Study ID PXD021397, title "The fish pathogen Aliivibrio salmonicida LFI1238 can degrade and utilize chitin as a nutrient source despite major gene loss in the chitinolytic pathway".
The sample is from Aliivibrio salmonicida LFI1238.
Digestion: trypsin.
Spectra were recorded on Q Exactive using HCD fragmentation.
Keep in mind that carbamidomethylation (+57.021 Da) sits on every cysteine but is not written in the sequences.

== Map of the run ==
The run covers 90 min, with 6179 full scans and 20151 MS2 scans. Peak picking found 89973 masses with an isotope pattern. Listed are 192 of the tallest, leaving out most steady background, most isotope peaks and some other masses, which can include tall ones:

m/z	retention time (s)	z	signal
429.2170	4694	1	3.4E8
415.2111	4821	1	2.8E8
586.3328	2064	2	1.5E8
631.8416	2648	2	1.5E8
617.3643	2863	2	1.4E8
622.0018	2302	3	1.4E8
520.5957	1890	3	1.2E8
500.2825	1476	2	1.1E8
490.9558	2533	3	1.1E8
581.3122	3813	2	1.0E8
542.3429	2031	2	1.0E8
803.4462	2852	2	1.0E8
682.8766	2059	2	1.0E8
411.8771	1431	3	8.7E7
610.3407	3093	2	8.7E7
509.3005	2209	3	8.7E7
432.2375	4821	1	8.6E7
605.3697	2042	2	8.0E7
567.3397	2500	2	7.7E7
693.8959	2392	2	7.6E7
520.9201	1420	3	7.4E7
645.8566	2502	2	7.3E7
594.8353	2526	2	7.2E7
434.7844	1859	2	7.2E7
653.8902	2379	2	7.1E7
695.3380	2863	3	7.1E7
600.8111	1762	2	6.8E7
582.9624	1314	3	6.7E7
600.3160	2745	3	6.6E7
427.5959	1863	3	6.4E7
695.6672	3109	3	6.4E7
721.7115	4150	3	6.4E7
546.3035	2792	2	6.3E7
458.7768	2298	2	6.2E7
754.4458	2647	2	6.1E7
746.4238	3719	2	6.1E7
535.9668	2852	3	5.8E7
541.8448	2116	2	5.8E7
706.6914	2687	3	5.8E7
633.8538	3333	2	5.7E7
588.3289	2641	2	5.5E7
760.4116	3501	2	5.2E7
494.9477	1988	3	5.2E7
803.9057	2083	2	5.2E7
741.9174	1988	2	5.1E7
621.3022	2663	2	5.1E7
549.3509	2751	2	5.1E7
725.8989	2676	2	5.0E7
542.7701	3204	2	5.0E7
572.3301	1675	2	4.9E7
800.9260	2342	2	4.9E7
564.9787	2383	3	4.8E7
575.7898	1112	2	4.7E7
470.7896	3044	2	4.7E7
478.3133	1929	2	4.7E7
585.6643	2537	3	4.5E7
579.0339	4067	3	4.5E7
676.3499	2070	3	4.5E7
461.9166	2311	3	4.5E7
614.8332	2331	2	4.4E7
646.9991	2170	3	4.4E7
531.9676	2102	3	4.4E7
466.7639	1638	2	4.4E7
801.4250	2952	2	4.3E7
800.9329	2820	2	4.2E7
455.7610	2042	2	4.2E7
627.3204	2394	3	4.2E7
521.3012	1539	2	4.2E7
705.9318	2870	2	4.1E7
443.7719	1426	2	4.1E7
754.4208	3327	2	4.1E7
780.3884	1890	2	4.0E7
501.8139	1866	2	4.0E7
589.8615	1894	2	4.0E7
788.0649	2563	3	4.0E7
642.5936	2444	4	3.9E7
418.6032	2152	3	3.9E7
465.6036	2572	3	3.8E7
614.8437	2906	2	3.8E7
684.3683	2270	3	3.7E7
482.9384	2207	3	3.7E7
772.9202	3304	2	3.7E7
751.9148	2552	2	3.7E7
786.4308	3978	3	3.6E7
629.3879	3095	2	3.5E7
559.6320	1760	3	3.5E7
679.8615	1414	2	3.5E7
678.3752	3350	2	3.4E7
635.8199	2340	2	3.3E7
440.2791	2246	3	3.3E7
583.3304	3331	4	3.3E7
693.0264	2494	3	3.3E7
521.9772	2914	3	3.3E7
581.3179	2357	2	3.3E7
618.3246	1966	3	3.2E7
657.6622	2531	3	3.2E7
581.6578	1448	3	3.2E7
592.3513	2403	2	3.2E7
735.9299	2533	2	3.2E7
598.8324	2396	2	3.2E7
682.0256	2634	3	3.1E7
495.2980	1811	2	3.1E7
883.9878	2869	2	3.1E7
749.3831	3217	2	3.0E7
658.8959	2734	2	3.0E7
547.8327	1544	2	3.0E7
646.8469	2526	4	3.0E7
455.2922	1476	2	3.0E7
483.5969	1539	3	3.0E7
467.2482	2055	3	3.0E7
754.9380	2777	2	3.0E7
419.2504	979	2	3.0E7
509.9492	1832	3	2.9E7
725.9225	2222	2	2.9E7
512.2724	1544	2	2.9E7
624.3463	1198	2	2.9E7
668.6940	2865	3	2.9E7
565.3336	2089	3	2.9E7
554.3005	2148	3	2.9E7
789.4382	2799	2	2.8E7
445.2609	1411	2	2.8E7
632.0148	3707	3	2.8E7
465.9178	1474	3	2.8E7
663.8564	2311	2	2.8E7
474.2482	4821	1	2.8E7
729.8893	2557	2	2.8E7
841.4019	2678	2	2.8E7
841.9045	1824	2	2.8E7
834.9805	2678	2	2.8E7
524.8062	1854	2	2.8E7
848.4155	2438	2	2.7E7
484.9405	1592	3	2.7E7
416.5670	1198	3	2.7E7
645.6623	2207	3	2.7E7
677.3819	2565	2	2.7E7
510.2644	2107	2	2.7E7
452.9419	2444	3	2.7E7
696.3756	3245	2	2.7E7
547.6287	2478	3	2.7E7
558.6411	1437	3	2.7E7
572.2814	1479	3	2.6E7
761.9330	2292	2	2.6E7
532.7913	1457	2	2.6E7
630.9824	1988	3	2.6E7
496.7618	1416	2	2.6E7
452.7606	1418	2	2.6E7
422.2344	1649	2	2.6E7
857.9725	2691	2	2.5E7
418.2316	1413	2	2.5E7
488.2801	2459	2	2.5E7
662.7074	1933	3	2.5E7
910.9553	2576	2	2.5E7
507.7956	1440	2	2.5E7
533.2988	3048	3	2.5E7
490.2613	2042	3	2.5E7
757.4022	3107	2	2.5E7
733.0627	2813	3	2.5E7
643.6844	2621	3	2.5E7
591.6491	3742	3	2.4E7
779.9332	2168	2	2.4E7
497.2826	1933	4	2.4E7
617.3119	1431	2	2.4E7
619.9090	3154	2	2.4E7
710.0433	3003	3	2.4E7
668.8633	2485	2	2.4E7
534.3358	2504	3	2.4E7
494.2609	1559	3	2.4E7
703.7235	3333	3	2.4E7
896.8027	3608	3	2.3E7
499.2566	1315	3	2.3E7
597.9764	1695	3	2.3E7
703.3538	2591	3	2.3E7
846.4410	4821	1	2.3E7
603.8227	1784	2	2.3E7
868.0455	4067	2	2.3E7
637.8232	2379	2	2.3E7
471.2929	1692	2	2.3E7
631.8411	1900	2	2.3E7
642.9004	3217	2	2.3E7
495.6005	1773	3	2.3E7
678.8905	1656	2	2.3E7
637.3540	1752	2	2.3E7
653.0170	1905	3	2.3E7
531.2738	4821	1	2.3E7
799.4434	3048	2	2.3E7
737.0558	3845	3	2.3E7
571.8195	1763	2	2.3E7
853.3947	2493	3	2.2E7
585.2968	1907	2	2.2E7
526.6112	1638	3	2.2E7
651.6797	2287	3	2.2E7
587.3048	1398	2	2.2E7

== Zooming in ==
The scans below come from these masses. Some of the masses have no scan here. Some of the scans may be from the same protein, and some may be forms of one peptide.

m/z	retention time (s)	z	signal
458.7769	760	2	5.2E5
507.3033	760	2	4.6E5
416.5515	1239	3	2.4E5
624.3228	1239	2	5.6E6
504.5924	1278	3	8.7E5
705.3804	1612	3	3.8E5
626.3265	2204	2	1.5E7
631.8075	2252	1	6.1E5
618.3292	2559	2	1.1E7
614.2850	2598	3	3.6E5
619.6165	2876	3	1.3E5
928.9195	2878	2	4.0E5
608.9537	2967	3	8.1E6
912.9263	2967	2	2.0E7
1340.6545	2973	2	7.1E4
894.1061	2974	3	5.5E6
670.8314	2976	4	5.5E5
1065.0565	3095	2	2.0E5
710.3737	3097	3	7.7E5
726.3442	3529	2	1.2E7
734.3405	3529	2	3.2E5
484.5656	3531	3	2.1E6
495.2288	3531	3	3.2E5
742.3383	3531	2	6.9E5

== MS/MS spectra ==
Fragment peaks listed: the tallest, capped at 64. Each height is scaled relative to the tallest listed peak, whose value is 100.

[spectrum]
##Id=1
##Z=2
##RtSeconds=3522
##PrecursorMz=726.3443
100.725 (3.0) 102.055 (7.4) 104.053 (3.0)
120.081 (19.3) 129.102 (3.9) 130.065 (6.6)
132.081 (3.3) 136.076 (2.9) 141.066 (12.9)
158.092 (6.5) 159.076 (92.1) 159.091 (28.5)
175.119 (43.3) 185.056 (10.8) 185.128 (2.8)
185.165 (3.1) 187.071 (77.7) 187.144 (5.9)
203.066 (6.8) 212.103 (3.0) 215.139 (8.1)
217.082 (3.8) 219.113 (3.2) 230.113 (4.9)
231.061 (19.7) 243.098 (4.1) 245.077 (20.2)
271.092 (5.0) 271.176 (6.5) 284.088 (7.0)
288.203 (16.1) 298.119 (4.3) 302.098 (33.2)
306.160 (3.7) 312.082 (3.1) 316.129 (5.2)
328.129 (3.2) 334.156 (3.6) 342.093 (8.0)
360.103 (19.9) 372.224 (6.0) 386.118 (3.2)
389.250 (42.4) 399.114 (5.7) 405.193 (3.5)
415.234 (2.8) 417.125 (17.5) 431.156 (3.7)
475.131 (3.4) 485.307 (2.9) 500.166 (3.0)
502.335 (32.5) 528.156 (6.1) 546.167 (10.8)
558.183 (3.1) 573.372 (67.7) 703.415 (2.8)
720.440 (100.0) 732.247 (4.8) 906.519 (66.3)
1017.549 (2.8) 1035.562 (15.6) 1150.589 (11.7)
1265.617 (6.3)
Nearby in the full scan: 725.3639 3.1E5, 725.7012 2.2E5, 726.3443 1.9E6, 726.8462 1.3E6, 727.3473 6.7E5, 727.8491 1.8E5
Assigned peaks: 175.119 [y1 +R], 288.203 [y2 +L], 389.250 [y3 +T], 502.335 [y4 +L], 573.372 [y5 +A], 720.440 [y6 +F], 906.519 [y7 +W], 1035.562 [y8 +E], 1150.589 [y9 +D], 1265.617 [y10 +D], 187.071 [b2 +DA], 302.098 [b3 +D], 417.125 [b4 +D], 546.167 [b5 +E], 732.247 [b6 +W], 158.092 [y1-NH3], 271.176 [y2-NH3], 372.224 [y3-NH3], 485.307 [y4-NH3], 703.415 [y6-NH3], 1017.549 [y8-H2O], 284.088 [b3-H2O], 399.114 [b4-H2O], 528.156 [b5-H2O], 159.076 [a2], 185.128 [internal AL], 187.144 [internal LT-CO], 203.066 [internal DD-CO], 215.139 [internal LT], 217.082 [internal DE-CO], 219.113 [internal FA], 231.061 [internal DD], 245.077 [internal DE], 298.119 [internal EW-H2O], 306.160 [internal WF-CO], 316.129 [internal EW], 334.156 [internal WF], 342.093 [internal DDE-H2O], 360.103 [internal DDE], 405.193 [internal WFA], 431.156 [internal DEW], 102.055 [Imm-E], 120.081 [Imm-F], 159.091 [Imm-W]
First choice: DADDEWFALTLR [near certain, 99%]

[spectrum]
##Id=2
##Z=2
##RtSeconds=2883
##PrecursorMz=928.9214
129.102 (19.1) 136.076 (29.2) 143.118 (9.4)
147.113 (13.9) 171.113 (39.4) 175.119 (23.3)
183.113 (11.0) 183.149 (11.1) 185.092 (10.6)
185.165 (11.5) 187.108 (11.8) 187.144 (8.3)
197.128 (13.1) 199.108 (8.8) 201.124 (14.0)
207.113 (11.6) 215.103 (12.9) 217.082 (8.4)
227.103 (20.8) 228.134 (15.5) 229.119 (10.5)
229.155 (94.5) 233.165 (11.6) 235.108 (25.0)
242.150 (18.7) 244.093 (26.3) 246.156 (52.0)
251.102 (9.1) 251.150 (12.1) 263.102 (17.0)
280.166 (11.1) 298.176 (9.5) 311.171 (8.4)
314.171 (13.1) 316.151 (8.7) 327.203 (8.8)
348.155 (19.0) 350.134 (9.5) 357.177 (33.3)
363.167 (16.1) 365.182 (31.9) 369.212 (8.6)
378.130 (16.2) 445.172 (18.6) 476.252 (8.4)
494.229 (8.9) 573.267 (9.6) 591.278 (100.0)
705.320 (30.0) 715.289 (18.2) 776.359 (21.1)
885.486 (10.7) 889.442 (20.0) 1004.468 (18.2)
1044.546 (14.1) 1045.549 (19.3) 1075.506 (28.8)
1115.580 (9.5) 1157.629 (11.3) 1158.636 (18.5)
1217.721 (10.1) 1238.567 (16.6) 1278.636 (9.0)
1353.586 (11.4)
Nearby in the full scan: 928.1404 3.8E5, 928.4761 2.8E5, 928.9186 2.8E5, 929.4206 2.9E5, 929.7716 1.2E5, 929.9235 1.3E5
Assigned peaks: 147.113 [y1 +K], 365.182 [y2 +W[Dioxidation]], 494.229 [y3 +E], 591.278 [y4 +P], 705.320 [y5 +N], 776.359 [y6 +A], 889.442 [y7 +L], 1004.468 [y8 +D], 1075.506 [y9 +A], 1238.567 [y10 +Y], 1353.586 [y11 +D], 171.113 [b2 +LG], 242.150 [b3 +A], 357.177 [b4 +D], 129.102 [y1-H2O], 348.155 [y2-NH3], 573.267 [y4-H2O], 143.118 [a2], 244.093 [internal GAD], 350.134 [internal DYA], 378.130 [internal DFD], 445.172 [internal PEW[Dioxidation]], 136.076 [Imm-Y]
First choice: LGADFDYADLANPEW[Dioxidation]K [very likely, 90%]

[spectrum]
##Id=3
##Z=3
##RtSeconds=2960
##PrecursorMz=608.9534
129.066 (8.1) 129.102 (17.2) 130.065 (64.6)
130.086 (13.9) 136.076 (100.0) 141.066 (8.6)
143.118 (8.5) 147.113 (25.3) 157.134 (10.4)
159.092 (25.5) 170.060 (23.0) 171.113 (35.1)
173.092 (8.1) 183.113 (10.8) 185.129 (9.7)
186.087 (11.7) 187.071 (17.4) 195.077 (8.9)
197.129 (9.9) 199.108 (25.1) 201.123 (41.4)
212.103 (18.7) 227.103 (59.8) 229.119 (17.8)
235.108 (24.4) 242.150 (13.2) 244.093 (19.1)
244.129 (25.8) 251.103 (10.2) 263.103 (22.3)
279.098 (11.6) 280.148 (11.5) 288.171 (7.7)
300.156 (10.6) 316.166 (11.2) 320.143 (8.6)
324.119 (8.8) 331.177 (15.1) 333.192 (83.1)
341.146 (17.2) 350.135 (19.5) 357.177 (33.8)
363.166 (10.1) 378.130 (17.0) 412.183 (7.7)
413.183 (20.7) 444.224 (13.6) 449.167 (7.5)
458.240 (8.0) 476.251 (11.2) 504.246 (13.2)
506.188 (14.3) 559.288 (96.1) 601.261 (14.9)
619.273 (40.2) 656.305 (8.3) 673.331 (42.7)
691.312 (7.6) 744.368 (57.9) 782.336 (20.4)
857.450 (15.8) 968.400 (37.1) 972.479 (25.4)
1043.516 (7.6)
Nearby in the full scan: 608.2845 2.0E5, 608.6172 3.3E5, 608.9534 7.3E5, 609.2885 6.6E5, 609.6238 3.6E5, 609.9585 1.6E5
Compared with scan 2, the neutral mass is about 31.99 Da lighter. Recurring here: that scan's b2, b3, b4 and y1. Shifted by that mass: that scan's y2 to 333.192, y4 to 559.288, y5 to 673.331, y6 to 744.368, y7 to 857.450.
Assigned peaks: 147.113 [y1 +K], 333.192 [y2 +W], 559.288 [y4 +PE], 280.148 [y4++], 673.331 [y5 +N], 744.368 [y6 +A], 857.450 [y7 +L], 972.479 [y8 +D], 1043.516 [y9 +A], 171.113 [b2 +LG], 242.150 [b3 +A], 357.177 [b4 +D], 504.246 [b5 +F], 619.273 [b6 +D], 782.336 [b7 +Y], 968.400 [b9 +AD], 129.102 [y1-H2O], 130.086 [y1-NH3], 316.166 [y2-NH3], 444.224 [y3-H2O], 656.305 [y5-NH3], 601.261 [b6-H2O], 143.118 [a2], 476.251 [a5], 129.066 [internal GA], 157.134 [internal LA-CO], 185.129 [internal LA], 186.087 [internal AN], 187.071 [internal AD], 199.108 [internal PE-CO], 201.123 [internal DL-CO], 212.103 [internal NP], 227.103 [internal PE], 229.119 [internal DL], 235.108 [internal YA], 244.093 [internal GAD], 251.103 [internal DY-CO], 263.103 [internal DF], 279.098 [internal DY], 300.156 [internal ADL], 341.146 [internal NPE], 350.135 [internal DYA], 378.130 [internal DFD], 412.183 [internal ANPE], 413.183 [internal PEW], 449.167 [internal ADFD], 136.076 [Imm-Y], 159.092 [Imm-W]
First choice: LGADFDYADLANPEWK [near certain, 99%]

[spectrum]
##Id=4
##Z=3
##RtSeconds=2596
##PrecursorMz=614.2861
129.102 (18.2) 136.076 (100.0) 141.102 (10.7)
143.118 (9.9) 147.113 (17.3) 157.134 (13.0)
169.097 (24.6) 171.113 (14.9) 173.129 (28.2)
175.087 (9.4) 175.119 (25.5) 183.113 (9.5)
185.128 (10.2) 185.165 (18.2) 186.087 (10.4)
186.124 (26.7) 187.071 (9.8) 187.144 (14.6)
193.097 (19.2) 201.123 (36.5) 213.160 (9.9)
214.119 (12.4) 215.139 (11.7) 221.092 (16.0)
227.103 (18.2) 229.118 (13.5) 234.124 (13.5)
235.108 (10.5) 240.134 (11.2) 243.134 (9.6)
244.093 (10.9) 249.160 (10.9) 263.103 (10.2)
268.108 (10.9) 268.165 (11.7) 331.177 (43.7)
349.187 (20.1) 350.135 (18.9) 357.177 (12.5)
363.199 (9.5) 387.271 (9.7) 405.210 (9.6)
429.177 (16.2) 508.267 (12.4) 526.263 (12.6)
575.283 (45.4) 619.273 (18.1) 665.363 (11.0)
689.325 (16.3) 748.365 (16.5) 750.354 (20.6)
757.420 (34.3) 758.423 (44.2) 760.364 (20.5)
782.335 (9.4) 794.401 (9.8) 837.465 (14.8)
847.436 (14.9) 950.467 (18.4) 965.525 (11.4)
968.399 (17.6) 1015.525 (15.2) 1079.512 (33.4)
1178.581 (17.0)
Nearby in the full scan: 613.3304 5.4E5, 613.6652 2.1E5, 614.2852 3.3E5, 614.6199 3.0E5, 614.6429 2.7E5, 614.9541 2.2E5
Relative to scan 3, this peptide measures about 16.00 Da heavier. The peaks in common include scan 3's b2, b4, b6, b7, b9 and y1. Moved by the same mass: scan 3's y2 to 349.187, y4 to 575.283, y5 to 689.325, y6 to 760.364.
Assigned peaks: 147.113 [y1 +K], 349.187 [y2 +W[Oxidation]], 575.283 [y4 +PE], 689.325 [y5 +N], 760.364 [y6 +A], 171.113 [b2 +LG], 357.177 [b4 +AD], 619.273 [b6 +FD], 782.335 [b7 +Y], 968.399 [b9 +AD], 129.102 [y1-H2O], 331.177 [y2-H2O], 143.118 [a2], 244.093 [internal GAD], 350.135 [internal DYA], 429.177 [internal PEW[Oxidation]], 136.076 [Imm-Y]
First choice: LGADFDYADLANPEW[Oxidation]K [likely, 75%]

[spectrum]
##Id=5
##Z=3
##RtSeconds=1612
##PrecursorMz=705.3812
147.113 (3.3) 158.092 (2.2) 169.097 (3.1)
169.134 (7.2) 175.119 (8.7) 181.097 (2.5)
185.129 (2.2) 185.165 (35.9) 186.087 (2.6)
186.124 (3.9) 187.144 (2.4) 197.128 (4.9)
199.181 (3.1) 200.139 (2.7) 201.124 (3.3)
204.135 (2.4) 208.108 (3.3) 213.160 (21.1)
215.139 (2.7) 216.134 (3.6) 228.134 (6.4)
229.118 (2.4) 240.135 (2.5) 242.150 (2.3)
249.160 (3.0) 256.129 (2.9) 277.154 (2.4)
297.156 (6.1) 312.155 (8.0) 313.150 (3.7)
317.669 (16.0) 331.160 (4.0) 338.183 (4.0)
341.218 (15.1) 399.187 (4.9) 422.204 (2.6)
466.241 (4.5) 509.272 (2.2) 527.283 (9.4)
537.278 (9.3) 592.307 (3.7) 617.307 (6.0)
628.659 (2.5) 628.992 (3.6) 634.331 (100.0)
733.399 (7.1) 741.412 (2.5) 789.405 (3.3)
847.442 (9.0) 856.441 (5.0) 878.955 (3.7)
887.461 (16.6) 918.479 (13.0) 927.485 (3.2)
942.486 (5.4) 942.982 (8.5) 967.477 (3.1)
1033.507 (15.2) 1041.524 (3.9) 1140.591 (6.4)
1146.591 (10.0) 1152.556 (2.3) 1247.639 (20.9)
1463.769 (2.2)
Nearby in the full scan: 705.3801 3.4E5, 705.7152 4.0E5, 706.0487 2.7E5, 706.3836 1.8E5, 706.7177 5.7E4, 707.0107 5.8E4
Assigned peaks: 175.119 [y1 +R], 338.183 [y2 +Y], 466.241 [y3 +Q], 537.278 [y4 +A], 634.331 [y5 +P], 317.669 [y5++], 733.399 [y6 +V], 847.442 [y7 +N], 918.479 [y8 +A], 1033.507 [y9 +D], 1146.591 [y10 +I], 1247.639 [y11 +T], 789.405 [y14++ +DSK], 887.461 [y16++ +PV], 213.160 [b2 +LV], 341.218 [b3 +Q], 158.092 [y1-NH3], 617.307 [y5-NH3], 878.955 [y16-NH3++], 942.486 [y17-H2O++], 942.982 [y17-NH3++], 1463.769 [b14-NH3], 185.165 [a2], 169.097 [internal PA], 169.134 [internal PV-CO], 186.087 [internal AN], 187.144 [internal TI-CO], 197.128 [internal PV], 200.139 [internal VQ-CO], 201.124 [internal ID-CO], 215.139 [internal TI], 216.134 [internal SK], 228.134 [internal VQ], 229.118 [internal ID], 297.156 [internal PAQ], 312.155 [internal PVD], 313.150 [internal DSK-H2O], 331.160 [internal DSK], 399.187 [internal PVDS], 527.283 [internal PVDSK]
First choice: LVQPVDSKTIDANVPAQYR [near certain, 99%]

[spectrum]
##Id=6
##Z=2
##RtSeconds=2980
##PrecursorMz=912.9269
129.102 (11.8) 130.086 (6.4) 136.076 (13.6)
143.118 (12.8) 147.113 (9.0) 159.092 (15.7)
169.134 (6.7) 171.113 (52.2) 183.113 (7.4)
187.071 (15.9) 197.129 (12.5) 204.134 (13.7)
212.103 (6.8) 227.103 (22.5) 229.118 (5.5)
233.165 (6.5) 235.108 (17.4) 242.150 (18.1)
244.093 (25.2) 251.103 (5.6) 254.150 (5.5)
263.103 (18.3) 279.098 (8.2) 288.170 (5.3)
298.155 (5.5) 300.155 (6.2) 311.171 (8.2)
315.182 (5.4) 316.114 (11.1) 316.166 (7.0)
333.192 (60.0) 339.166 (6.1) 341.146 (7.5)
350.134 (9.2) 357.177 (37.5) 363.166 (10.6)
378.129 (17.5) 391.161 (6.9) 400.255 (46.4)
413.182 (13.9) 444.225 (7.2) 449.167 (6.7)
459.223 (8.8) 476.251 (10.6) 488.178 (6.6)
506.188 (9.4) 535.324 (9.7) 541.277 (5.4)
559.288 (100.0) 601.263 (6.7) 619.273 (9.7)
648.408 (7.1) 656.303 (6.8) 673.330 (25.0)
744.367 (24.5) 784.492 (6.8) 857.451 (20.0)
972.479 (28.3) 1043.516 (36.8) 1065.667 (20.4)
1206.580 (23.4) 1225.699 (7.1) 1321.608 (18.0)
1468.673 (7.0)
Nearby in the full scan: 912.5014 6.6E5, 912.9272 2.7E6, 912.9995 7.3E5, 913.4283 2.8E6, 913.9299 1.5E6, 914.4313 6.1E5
The same neutral mass as scan 3, in a different charge state and at about the same time. Shared peaks include scan 3's y1, y2, y4, y5, y6, y7, y8 and y9.
Assigned peaks: 147.113 [y1 +K], 333.192 [y2 +W], 559.288 [y4 +PE], 673.330 [y5 +N], 744.367 [y6 +A], 857.451 [y7 +L], 972.479 [y8 +D], 1043.516 [y9 +A], 1206.580 [y10 +Y], 1321.608 [y11 +D], 1468.673 [y12 +F], 171.113 [b2 +LG], 242.150 [b3 +A], 357.177 [b4 +D], 619.273 [b6 +FD], 129.102 [y1-H2O], 130.086 [y1-NH3], 315.182 [y2-H2O], 316.166 [y2-NH3], 444.225 [y3-H2O], 541.277 [y4-H2O], 656.303 [y5-NH3], 339.166 [b4-H2O], 601.263 [b6-H2O], 143.118 [a2], 187.071 [internal AD], 212.103 [internal NP], 227.103 [internal PE], 229.118 [internal DL], 235.108 [internal YA], 244.093 [internal GAD], 251.103 [internal DY-CO], 263.103 [internal DF], 279.098 [internal DY], 300.155 [internal ADL], 341.146 [internal NPE], 350.134 [internal DYA], 378.129 [internal DFD], 391.161 [internal GADF], 413.182 [internal PEW], 449.167 [internal ADFD], 136.076 [Imm-Y], 159.092 [Imm-W]
First choice: LGADFDYADLANPEWK [near certain, 99%]

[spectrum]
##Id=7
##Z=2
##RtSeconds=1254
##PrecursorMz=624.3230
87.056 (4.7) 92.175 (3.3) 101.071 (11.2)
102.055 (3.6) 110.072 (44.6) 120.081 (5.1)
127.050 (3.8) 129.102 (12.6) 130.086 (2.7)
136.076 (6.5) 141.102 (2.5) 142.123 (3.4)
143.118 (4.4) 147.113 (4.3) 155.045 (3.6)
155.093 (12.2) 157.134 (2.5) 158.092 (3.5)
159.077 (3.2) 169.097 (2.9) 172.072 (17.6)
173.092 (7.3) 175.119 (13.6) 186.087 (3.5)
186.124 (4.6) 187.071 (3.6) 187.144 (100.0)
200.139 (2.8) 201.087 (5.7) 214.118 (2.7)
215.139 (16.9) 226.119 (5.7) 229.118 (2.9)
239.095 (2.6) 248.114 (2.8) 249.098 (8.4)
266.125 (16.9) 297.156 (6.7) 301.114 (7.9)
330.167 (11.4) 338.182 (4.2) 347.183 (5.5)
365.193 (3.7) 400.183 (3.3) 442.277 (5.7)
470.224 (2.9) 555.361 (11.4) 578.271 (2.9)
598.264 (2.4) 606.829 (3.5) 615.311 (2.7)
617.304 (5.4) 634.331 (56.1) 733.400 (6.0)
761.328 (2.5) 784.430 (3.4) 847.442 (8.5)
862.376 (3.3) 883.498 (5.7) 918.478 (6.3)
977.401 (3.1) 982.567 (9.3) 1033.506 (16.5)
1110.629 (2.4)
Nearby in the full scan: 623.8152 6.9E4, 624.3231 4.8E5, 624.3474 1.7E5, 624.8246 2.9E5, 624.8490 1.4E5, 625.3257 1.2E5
Compared with scan 5, the neutral mass is about 866.49 Da lighter. Recurring here: that scan's y1, y2, y5, y6, y7, y8 and y9.
Assigned peaks: 175.119 [y1 +R], 338.182 [y2 +Y], 634.331 [y5 +PAQ], 733.400 [y6 +V], 847.442 [y7 +N], 918.478 [y8 +A], 1033.506 [y9 +D], 215.139 [b2 +TI], 330.167 [b3 +D], 158.092 [y1-NH3], 617.304 [y5-NH3], 187.144 [a2], 615.311 [prec-H2O++], 141.102 [internal PA-CO], 159.077 [internal DA-CO], 169.097 [internal PA], 186.087 [internal AN], 186.124 [internal NV-CO], 187.071 [internal DA], 214.118 [internal NV], 229.118 [internal ID], 297.156 [internal PAQ], 301.114 [internal DAN], 400.183 [internal DANV], 87.056 [Imm-N], 101.071 [Imm-Q], 136.076 [Imm-Y]
First choice: TIDANVPAQYR [near certain, 99%]
Probably mixed in: HQVVNDLPLGR/2 at m/z 624.35, with 266.125 [b2], 365.193 [b3], 442.277 [y4], 555.361 [y5], 784.430 [y7], 883.498 [y8], 982.567 [y9], 1110.629 [y10]

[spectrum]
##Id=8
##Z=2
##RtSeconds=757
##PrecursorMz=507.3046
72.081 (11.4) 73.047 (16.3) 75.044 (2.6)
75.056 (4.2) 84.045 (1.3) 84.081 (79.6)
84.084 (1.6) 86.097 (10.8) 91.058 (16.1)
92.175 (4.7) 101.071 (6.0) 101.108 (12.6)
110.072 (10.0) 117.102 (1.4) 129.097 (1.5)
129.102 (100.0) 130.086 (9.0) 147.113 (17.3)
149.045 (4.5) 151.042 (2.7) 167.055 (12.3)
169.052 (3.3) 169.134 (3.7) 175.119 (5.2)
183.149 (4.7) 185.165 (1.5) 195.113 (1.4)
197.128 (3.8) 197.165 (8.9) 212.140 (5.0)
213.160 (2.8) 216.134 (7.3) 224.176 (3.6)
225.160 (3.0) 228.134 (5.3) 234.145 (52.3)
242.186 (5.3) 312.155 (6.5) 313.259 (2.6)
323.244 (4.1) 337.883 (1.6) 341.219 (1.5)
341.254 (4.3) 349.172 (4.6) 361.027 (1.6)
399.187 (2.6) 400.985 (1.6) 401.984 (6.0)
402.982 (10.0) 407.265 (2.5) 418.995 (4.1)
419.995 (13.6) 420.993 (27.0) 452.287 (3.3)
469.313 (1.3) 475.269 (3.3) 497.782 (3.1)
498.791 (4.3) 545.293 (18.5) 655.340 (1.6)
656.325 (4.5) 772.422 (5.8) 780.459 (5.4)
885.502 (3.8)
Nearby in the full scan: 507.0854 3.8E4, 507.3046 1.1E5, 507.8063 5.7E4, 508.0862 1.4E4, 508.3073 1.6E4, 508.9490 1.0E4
Assigned peaks: 147.113 [y1 +K], 234.145 [y2 +S], 349.172 [y3 +D], 545.293 [y5 +PV], 772.422 [y7 +VQ], 885.502 [y8 +L], 242.186 [b2 +KL], 341.254 [b3 +V], 469.313 [b4 +Q], 780.459 [b7 +PVD], 129.102 [y1-H2O], 130.086 [y1-NH3], 216.134 [y2-H2O], 655.340 [y6-H2O], 656.325 [y6-NH3], 224.176 [b2-H2O], 225.160 [b2-NH3], 323.244 [b3-H2O], 452.287 [b4-NH3], 101.108 [a1], 313.259 [a3], 498.791 [prec-NH3++], 312.155 [internal PVD], 341.219 [internal LVQ], 399.187 [internal PVDS], 72.081 [Imm-V], 84.045 [Imm-Q-NH3], 84.081 [Imm-K-NH3], 86.097 [Imm-L/I], 101.071 [Imm-Q]
First choice: KLVQPVDSK [near certain, 99%]

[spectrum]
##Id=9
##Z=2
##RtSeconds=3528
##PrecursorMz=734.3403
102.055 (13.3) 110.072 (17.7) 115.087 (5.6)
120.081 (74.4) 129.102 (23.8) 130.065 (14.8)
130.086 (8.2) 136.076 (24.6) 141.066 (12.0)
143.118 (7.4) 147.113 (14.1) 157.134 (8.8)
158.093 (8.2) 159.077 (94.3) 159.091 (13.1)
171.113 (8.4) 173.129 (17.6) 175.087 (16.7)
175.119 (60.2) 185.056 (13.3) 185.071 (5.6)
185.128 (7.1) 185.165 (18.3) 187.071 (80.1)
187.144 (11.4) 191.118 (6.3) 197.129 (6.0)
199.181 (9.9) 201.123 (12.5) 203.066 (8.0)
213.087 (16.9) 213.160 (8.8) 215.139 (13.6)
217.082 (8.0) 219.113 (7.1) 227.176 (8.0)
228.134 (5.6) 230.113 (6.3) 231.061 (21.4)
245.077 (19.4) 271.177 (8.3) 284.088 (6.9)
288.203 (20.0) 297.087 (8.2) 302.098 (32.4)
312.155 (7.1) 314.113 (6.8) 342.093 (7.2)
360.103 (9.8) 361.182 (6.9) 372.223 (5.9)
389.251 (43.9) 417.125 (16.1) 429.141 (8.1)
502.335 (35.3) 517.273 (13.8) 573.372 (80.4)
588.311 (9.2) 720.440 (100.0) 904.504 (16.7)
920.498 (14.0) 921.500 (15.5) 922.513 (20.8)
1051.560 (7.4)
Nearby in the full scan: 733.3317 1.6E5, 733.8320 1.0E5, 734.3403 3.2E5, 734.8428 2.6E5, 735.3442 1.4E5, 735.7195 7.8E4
Relative to scan 1, this peptide measures about 15.99 Da heavier. Shared peaks include that scan's b3, b4, y1, y2, y3, y4, y5 and y6. Moved by the same mass: that scan's y7 to 922.513, y8 to 1051.560.
Assigned peaks: 175.119 [y1 +R], 288.203 [y2 +L], 389.251 [y3 +T], 502.335 [y4 +L], 573.372 [y5 +A], 720.440 [y6 +F], 922.513 [y7 +W[Oxidation]], 1051.560 [y8 +E], 187.071 [b2 +DA], 302.098 [b3 +D], 417.125 [b4 +D], 158.093 [y1-NH3], 271.177 [y2-NH3], 372.223 [y3-NH3], 904.504 [y7-H2O], 517.273 [y8-H2O++], 284.088 [b3-H2O], 159.077 [a2], 157.134 [internal AL-CO], 185.128 [internal AL], 187.144 [internal LT-CO], 191.118 [internal FA-CO], 197.129 [internal LT-H2O], 203.066 [internal DD-CO], 215.139 [internal LT], 217.082 [internal DE-CO], 219.113 [internal FA], 231.061 [internal DD], 245.077 [internal DE], 342.093 [internal DDE-H2O], 360.103 [internal DDE], 102.055 [Imm-E], 120.081 [Imm-F], 159.091 [Imm-W]
First choice: DADDEW[Oxidation]FALTLR [very likely, 90%]

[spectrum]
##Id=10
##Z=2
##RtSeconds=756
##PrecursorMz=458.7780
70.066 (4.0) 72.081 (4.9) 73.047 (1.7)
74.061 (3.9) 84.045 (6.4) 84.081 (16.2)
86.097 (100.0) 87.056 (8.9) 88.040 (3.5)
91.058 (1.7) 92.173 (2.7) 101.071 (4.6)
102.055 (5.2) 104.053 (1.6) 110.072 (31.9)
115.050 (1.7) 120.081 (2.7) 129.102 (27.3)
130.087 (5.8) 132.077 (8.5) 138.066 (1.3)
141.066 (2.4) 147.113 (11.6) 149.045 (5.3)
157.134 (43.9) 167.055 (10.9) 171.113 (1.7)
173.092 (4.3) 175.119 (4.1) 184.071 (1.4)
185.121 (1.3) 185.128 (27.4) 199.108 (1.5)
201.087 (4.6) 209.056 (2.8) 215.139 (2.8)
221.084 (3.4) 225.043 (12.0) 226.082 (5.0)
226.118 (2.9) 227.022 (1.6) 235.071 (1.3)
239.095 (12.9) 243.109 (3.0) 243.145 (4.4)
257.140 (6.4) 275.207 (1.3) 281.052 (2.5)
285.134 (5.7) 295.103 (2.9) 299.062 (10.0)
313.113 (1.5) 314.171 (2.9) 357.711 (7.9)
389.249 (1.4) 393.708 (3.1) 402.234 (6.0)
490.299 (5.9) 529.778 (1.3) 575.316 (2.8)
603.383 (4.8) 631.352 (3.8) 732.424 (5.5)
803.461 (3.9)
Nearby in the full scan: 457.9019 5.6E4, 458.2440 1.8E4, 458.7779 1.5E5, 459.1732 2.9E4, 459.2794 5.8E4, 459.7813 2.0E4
Assigned peaks: 147.113 [y1 +K], 275.207 [y2 +K], 389.249 [y3 +N], 490.299 [y4 +T], 603.383 [y5 +L], 732.424 [y6 +E], 803.461 [y7 +A], 402.234 [y7++], 185.128 [b2 +LA], 314.171 [b3 +E], 129.102 [y1-H2O], 130.087 [y1-NH3], 357.711 [y6-H2O++], 157.134 [a2], 173.092 [internal AE-CO], 201.087 [internal AE], 215.139 [internal LT], 243.145 [internal NK], 74.061 [Imm-T], 84.045 [Imm-E-H2O], 84.081 [Imm-K-NH3], 86.097 [Imm-L/I], 87.056 [Imm-N], 102.055 [Imm-E]
First choice: LAELTNKK [near certain, 99%]

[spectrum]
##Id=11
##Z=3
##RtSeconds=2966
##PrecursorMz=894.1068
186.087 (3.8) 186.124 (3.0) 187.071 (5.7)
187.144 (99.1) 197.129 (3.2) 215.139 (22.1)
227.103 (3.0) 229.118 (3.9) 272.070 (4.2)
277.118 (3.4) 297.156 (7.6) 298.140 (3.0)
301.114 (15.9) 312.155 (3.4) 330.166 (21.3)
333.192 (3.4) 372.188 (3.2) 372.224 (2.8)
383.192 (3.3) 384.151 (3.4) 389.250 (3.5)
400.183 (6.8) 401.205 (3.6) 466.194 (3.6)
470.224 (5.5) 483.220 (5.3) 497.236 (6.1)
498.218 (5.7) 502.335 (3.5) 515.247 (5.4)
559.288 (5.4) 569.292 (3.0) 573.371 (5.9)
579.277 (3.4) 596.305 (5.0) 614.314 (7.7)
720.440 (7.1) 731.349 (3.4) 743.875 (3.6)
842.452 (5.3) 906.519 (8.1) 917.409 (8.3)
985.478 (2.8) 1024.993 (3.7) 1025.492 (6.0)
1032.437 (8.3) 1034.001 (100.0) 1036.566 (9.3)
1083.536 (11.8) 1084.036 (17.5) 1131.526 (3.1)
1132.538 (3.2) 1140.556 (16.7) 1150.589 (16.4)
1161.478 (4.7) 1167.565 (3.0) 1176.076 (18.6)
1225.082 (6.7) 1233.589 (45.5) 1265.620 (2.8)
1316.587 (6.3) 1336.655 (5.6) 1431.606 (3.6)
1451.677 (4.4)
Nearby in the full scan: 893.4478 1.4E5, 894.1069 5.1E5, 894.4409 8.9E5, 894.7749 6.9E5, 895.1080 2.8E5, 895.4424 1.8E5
Relative to scan 1, this peptide measures about 1228.62 Da heavier. Shared peaks include scan 1's y3, y4, y5, y6, y7, y9 and y10.
Assigned peaks: 389.250 [y3 +TLR], 502.335 [y4 +L], 573.371 [y5 +A], 720.440 [y6 +F], 906.519 [y7 +W], 1150.589 [y9 +DE], 1265.620 [y10 +D], 1336.655 [y11 +A], 1451.677 [y12 +D], 985.478 [y16++], 1034.001 [y17++ +P], 1083.536 [y18++ +V], 1140.556 [y19++ +N], 1176.076 [y20++ +A], 1233.589 [y21++ +D], 215.139 [b2 +TI], 330.166 [b3 +D], 401.205 [b4 +A], 515.247 [b5 +N], 614.314 [b6 +V], 372.224 [y3-NH3], 186.124 [y3-H2O++], 1024.993 [y17-H2O++], 1025.492 [y17-NH3++], 1167.565 [y20-NH3++], 1225.082 [y21-NH3++], 197.129 [b2-H2O], 312.155 [b3-H2O], 383.192 [b4-H2O], 497.236 [b5-H2O], 498.218 [b5-NH3], 596.305 [b6-H2O], 187.144 [a2], 186.087 [internal AN], 187.071 [internal DA], 229.118 [internal ID], 297.156 [internal PAQ], 301.114 [internal DAN], 400.183 [internal DANV], 731.349 [internal PAQYRD], 1084.036 [y18++ isotope]
First choice: TIDANVPAQYRDADDEWFALTLR [near certain, 99%]

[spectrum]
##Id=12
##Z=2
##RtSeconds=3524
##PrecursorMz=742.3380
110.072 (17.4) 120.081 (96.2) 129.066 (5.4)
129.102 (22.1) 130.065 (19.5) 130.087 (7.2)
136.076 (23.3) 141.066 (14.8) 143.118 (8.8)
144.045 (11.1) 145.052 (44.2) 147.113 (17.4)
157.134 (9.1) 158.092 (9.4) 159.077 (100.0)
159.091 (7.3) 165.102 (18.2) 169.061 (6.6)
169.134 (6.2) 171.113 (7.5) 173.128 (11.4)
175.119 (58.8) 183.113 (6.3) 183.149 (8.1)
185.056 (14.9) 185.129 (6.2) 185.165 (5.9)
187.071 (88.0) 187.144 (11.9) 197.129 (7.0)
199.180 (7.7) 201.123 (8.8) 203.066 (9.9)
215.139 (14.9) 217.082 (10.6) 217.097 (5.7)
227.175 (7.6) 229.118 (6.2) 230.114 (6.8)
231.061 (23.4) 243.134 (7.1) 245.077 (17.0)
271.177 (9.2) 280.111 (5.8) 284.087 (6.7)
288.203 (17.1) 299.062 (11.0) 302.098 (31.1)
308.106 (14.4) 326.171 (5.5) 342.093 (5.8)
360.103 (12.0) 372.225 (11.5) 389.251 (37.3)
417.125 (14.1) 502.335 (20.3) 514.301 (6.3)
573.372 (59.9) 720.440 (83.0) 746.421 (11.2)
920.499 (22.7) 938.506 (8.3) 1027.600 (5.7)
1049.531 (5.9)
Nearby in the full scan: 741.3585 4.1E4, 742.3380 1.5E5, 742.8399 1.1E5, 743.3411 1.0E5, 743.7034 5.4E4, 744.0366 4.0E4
Relative to scan 1, the neutral mass is about 31.99 Da heavier. Recurring here: that scan's b3, b4, y1, y2, y3, y4, y5 and y6. Moved by the same mass: that scan's y7 to 938.506.
Assigned peaks: 175.119 [y1 +R], 288.203 [y2 +L], 389.251 [y3 +T], 502.335 [y4 +L], 573.372 [y5 +A], 720.440 [y6 +F], 938.506 [y7 +W[Dioxidation]], 187.071 [b2 +DA], 302.098 [b3 +D], 417.125 [b4 +D], 158.092 [y1-NH3], 271.177 [y2-NH3], 372.225 [y3-NH3], 920.499 [y7-H2O], 169.061 [b2-H2O], 284.087 [b3-H2O], 159.077 [a2], 157.134 [internal AL-CO], 185.129 [internal AL], 187.144 [internal LT-CO], 197.129 [internal LT-H2O], 203.066 [internal DD-CO], 215.139 [internal LT], 217.082 [internal DE-CO], 231.061 [internal DD], 245.077 [internal DE], 342.093 [internal DDE-H2O], 360.103 [internal DDE], 120.081 [Imm-F], 159.091 [Imm-W]
First choice: DADDEW[Dioxidation]FALTLR [very likely, 90%]

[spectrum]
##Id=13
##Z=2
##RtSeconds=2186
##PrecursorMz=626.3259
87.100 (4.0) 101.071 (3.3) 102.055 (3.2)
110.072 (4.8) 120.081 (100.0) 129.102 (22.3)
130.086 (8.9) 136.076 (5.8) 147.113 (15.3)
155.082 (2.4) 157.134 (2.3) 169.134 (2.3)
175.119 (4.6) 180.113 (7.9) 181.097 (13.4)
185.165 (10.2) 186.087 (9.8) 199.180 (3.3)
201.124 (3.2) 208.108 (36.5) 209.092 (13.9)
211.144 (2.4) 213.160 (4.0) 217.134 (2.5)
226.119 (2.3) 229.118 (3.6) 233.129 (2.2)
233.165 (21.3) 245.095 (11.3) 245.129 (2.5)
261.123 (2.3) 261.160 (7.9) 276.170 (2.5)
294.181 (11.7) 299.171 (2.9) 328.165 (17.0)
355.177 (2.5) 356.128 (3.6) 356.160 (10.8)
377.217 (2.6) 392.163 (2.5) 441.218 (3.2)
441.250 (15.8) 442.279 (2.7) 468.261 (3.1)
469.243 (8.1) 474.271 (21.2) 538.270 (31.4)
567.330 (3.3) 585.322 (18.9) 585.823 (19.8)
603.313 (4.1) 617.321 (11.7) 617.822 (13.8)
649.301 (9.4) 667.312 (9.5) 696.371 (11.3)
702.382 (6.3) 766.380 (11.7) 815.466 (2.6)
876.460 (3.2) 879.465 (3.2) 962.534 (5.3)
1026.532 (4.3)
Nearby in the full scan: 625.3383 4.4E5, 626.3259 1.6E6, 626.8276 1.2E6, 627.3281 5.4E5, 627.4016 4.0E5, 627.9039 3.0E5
Assigned peaks: 147.113 [y1 +K], 294.181 [y2 +F], 441.218 [y3 +M[Oxidation]], 538.270 [y4 +P], 667.312 [y5 +E], 766.380 [y6 +V], 879.465 [y7 +L], 1026.532 [y8 +F], 226.119 [b2 +QP], 129.102 [y1-H2O], 130.086 [y1-NH3], 276.170 [y2-H2O], 377.217 [y3-CH4SO], 474.271 [y4-CH4SO], 603.313 [y5-CH4SO], 649.301 [y5-H2O], 702.382 [y6-CH4SO], 815.466 [y7-CH4SO], 962.534 [y8-CH4SO], 208.108 [b2-H2O], 209.092 [b2-NH3], 355.177 [b3-H2O], 356.160 [b3-NH3], 468.261 [b4-H2O], 469.243 [b4-NH3], 567.330 [b5-H2O], 696.371 [b6-H2O], 101.071 [a1], 617.321 [prec-H2O++], 185.165 [internal LV-CO], 201.124 [internal VE-CO], 213.160 [internal LV], 217.134 [internal PF-CO], 229.118 [internal VE], 233.165 [internal FL-CO], 245.095 [internal PM[Oxidation]], 245.129 [internal PF], 261.160 [internal FL], 392.163 [internal PM[Oxidation]F], 102.055 [Imm-E], 120.081 [Imm-F], 617.822 [prec-H2O++ isotope]
First choice: QPFLVEPM[Oxidation]FK [near certain, 99%]

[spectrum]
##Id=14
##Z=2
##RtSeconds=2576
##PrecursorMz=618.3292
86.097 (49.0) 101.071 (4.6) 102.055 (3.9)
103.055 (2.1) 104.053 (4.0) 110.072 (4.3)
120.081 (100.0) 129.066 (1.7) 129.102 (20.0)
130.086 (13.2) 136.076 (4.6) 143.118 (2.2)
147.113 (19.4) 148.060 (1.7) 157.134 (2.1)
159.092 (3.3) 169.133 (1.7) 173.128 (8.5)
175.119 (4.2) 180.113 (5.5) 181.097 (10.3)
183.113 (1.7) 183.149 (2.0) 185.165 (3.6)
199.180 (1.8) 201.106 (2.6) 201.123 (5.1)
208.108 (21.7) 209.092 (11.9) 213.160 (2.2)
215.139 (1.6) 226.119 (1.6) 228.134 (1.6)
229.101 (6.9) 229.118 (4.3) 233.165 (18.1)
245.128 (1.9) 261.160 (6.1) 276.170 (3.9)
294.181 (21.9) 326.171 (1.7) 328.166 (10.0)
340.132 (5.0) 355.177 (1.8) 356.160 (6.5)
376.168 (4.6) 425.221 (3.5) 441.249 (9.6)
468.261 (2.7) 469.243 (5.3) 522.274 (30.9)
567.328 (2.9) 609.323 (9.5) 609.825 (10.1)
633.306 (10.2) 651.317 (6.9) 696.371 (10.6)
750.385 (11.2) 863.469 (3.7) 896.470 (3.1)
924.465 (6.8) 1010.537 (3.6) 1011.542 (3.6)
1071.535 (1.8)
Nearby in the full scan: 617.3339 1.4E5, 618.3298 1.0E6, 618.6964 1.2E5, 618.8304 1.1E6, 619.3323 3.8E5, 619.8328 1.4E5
Compared with scan 13, this peptide measures about 15.99 Da lighter. Recurring here: scan 13's b2, y1 and y2. Moved by the same mass: that scan's y3 to 425.221, y4 to 522.274, y5 to 651.317, y6 to 750.385, y7 to 863.469.
Assigned peaks: 147.113 [y1 +K], 294.181 [y2 +F], 425.221 [y3 +M], 522.274 [y4 +P], 651.317 [y5 +E], 750.385 [y6 +V], 863.469 [y7 +L], 1010.537 [y8 +F], 226.119 [b2 +QP], 129.102 [y1-H2O], 130.086 [y1-NH3], 276.170 [y2-H2O], 633.306 [y5-H2O], 208.108 [b2-H2O], 209.092 [b2-NH3], 355.177 [b3-H2O], 356.160 [b3-NH3], 468.261 [b4-H2O], 469.243 [b4-NH3], 567.328 [b5-H2O], 696.371 [b6-H2O], 924.465 [b8-H2O], 1071.535 [b9-H2O], 101.071 [a1], 609.323 [prec-H2O++], 185.165 [internal LV-CO], 201.106 [internal PM-CO], 201.123 [internal VE-CO], 213.160 [internal LV], 229.101 [internal PM], 229.118 [internal VE], 233.165 [internal FL-CO], 245.128 [internal PF], 261.160 [internal FL], 326.171 [internal VEP], 376.168 [internal PMF], 86.097 [Imm-L/I], 102.055 [Imm-E], 104.053 [Imm-M], 120.081 [Imm-F], 609.825 [prec-H2O++ isotope], 1011.542 [y8 isotope]
First choice: QPFLVEPMFK [near certain, 99%]

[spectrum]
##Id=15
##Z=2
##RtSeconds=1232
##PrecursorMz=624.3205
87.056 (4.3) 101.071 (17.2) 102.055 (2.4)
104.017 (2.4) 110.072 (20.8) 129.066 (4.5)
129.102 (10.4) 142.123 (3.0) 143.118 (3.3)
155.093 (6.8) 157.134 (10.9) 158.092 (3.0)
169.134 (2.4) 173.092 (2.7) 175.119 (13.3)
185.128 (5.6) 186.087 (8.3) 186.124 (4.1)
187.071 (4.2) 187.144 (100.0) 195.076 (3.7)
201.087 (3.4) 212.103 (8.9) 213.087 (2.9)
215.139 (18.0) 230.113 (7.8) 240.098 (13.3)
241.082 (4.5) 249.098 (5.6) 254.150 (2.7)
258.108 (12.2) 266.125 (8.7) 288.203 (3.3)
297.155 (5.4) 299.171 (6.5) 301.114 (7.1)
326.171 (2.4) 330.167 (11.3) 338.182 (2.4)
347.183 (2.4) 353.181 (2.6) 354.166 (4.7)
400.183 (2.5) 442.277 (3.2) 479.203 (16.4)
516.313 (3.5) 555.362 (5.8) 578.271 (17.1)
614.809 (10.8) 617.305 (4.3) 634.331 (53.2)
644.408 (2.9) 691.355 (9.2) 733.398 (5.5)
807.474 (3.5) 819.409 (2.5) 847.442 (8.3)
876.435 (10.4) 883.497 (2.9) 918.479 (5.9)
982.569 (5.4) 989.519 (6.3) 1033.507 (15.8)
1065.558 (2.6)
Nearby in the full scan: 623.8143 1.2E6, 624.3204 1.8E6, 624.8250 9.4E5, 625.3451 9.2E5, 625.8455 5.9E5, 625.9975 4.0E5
Same precursor as scan 7 and at about the same time. Shared peaks include scan 7's b3, y1, y2, y5, y6, y7, y8 and y9.
Assigned peaks: 175.119 [y1 +R], 338.182 [y2 +Y], 634.331 [y5 +PAQ], 733.398 [y6 +V], 847.442 [y7 +N], 918.479 [y8 +A], 1033.507 [y9 +D], 215.139 [b2 +TI], 330.167 [b3 +D], 158.092 [y1-NH3], 617.305 [y5-NH3], 187.144 [a2], 186.087 [internal AN], 187.071 [internal DA], 297.155 [internal PAQ], 301.114 [internal DAN], 400.183 [internal DANV], 87.056 [Imm-N], 101.071 [Imm-Q]
First choice: TIDANVPAQYR [near certain, 99%]
Probably mixed in: HQVVNDLPLGR/2 at m/z 624.35, with 266.125 [b2], 442.277 [y4], 555.362 [y5], 883.497 [y8], 982.569 [y9]

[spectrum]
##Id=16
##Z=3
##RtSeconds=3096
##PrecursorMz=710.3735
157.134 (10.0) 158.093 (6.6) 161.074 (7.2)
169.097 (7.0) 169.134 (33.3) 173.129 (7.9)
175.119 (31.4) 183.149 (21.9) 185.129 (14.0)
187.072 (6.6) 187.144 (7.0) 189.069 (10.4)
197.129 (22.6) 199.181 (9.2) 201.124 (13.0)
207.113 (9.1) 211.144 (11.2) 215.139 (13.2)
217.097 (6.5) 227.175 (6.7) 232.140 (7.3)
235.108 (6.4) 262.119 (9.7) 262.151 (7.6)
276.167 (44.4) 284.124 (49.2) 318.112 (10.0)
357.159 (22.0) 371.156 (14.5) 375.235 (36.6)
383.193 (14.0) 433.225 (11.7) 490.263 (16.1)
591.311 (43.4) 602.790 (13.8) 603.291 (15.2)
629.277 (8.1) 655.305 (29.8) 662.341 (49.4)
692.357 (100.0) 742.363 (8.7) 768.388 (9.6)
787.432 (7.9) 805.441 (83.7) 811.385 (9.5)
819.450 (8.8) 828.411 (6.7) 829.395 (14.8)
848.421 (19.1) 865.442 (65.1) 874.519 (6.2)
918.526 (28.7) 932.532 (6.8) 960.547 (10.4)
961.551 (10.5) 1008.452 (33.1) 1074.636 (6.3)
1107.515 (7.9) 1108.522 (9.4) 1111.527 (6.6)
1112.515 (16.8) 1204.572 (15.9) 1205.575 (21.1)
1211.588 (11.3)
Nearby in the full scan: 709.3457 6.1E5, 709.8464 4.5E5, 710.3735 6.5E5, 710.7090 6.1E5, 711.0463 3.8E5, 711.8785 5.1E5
Assigned peaks: 175.119 [y1 +R], 262.151 [y2 +S], 375.235 [y3 +I], 490.263 [y4 +D], 591.311 [y5 +T], 692.357 [y6 +T], 805.441 [y7 +L], 918.526 [y8 +I], 185.129 [b2 +LA], 629.277 [b6], 742.363 [b7 +L], 829.395 [b8 +S], 1112.515 [b11 +PAD], 1211.588 [b12 +V], 158.093 [y1-NH3], 787.432 [y7-H2O], 811.385 [b8-H2O], 157.134 [a2], 284.124 [internal PAD], 371.156 [internal SPAD], 383.193 [internal PADV]
First choice: LAQ[Deamidated]EGELSPADVILTTDISR [very likely, 95%]

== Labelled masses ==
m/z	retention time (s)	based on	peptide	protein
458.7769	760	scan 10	LAELTNKK	fbpA
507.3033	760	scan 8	KLVQPVDSK	fbpA
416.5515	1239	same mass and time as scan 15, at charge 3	TIDANVPAQYR	fbpA
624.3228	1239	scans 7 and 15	TIDANVPAQYR	fbpA
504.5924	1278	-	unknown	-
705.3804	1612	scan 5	LVQPVDSKTIDANVPAQYR	fbpA
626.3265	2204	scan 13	QPFLVEPM[Oxidation]FK	fbpA
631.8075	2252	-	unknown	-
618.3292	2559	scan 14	QPFLVEPMFK	fbpA
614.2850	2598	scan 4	LGADFDYADLANPEW[Oxidation]K (uncertain)	fbpA, if the peptide is right
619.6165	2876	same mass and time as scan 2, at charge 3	LGADFDYADLANPEW[Dioxidation]K	fbpA
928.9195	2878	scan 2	LGADFDYADLANPEW[Dioxidation]K	fbpA
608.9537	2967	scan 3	LGADFDYADLANPEWK	fbpA
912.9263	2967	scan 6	LGADFDYADLANPEWK	fbpA
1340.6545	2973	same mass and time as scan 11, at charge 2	TIDANVPAQYRDADDEWFALTLR	fbpA
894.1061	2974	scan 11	TIDANVPAQYRDADDEWFALTLR	fbpA
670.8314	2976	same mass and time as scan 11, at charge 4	TIDANVPAQYRDADDEWFALTLR	fbpA
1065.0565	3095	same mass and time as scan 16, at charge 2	LAQ[Deamidated]EGELSPADVILTTDISR	fbpA
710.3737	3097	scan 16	LAQ[Deamidated]EGELSPADVILTTDISR	fbpA
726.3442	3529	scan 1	DADDEWFALTLR	fbpA
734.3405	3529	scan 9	DADDEW[Oxidation]FALTLR	fbpA
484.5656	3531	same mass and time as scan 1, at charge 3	DADDEWFALTLR	fbpA
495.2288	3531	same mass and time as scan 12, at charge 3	DADDEW[Dioxidation]FALTLR	fbpA
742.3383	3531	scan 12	DADDEW[Dioxidation]FALTLR	fbpA

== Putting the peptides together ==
- Scans 1, 2, 3, 5, 6, 7, 8, 9, 10, 11, 12, 13, 14, 15 and 16: 9 peptides of Iron(III) ABC transporter, periplasmic iron-compound-binding protein (fbpA, B6EL20). These scans cover residues 32-41, 64-122 and 136-151 of its 337 residues. Scan 4 may belong here too.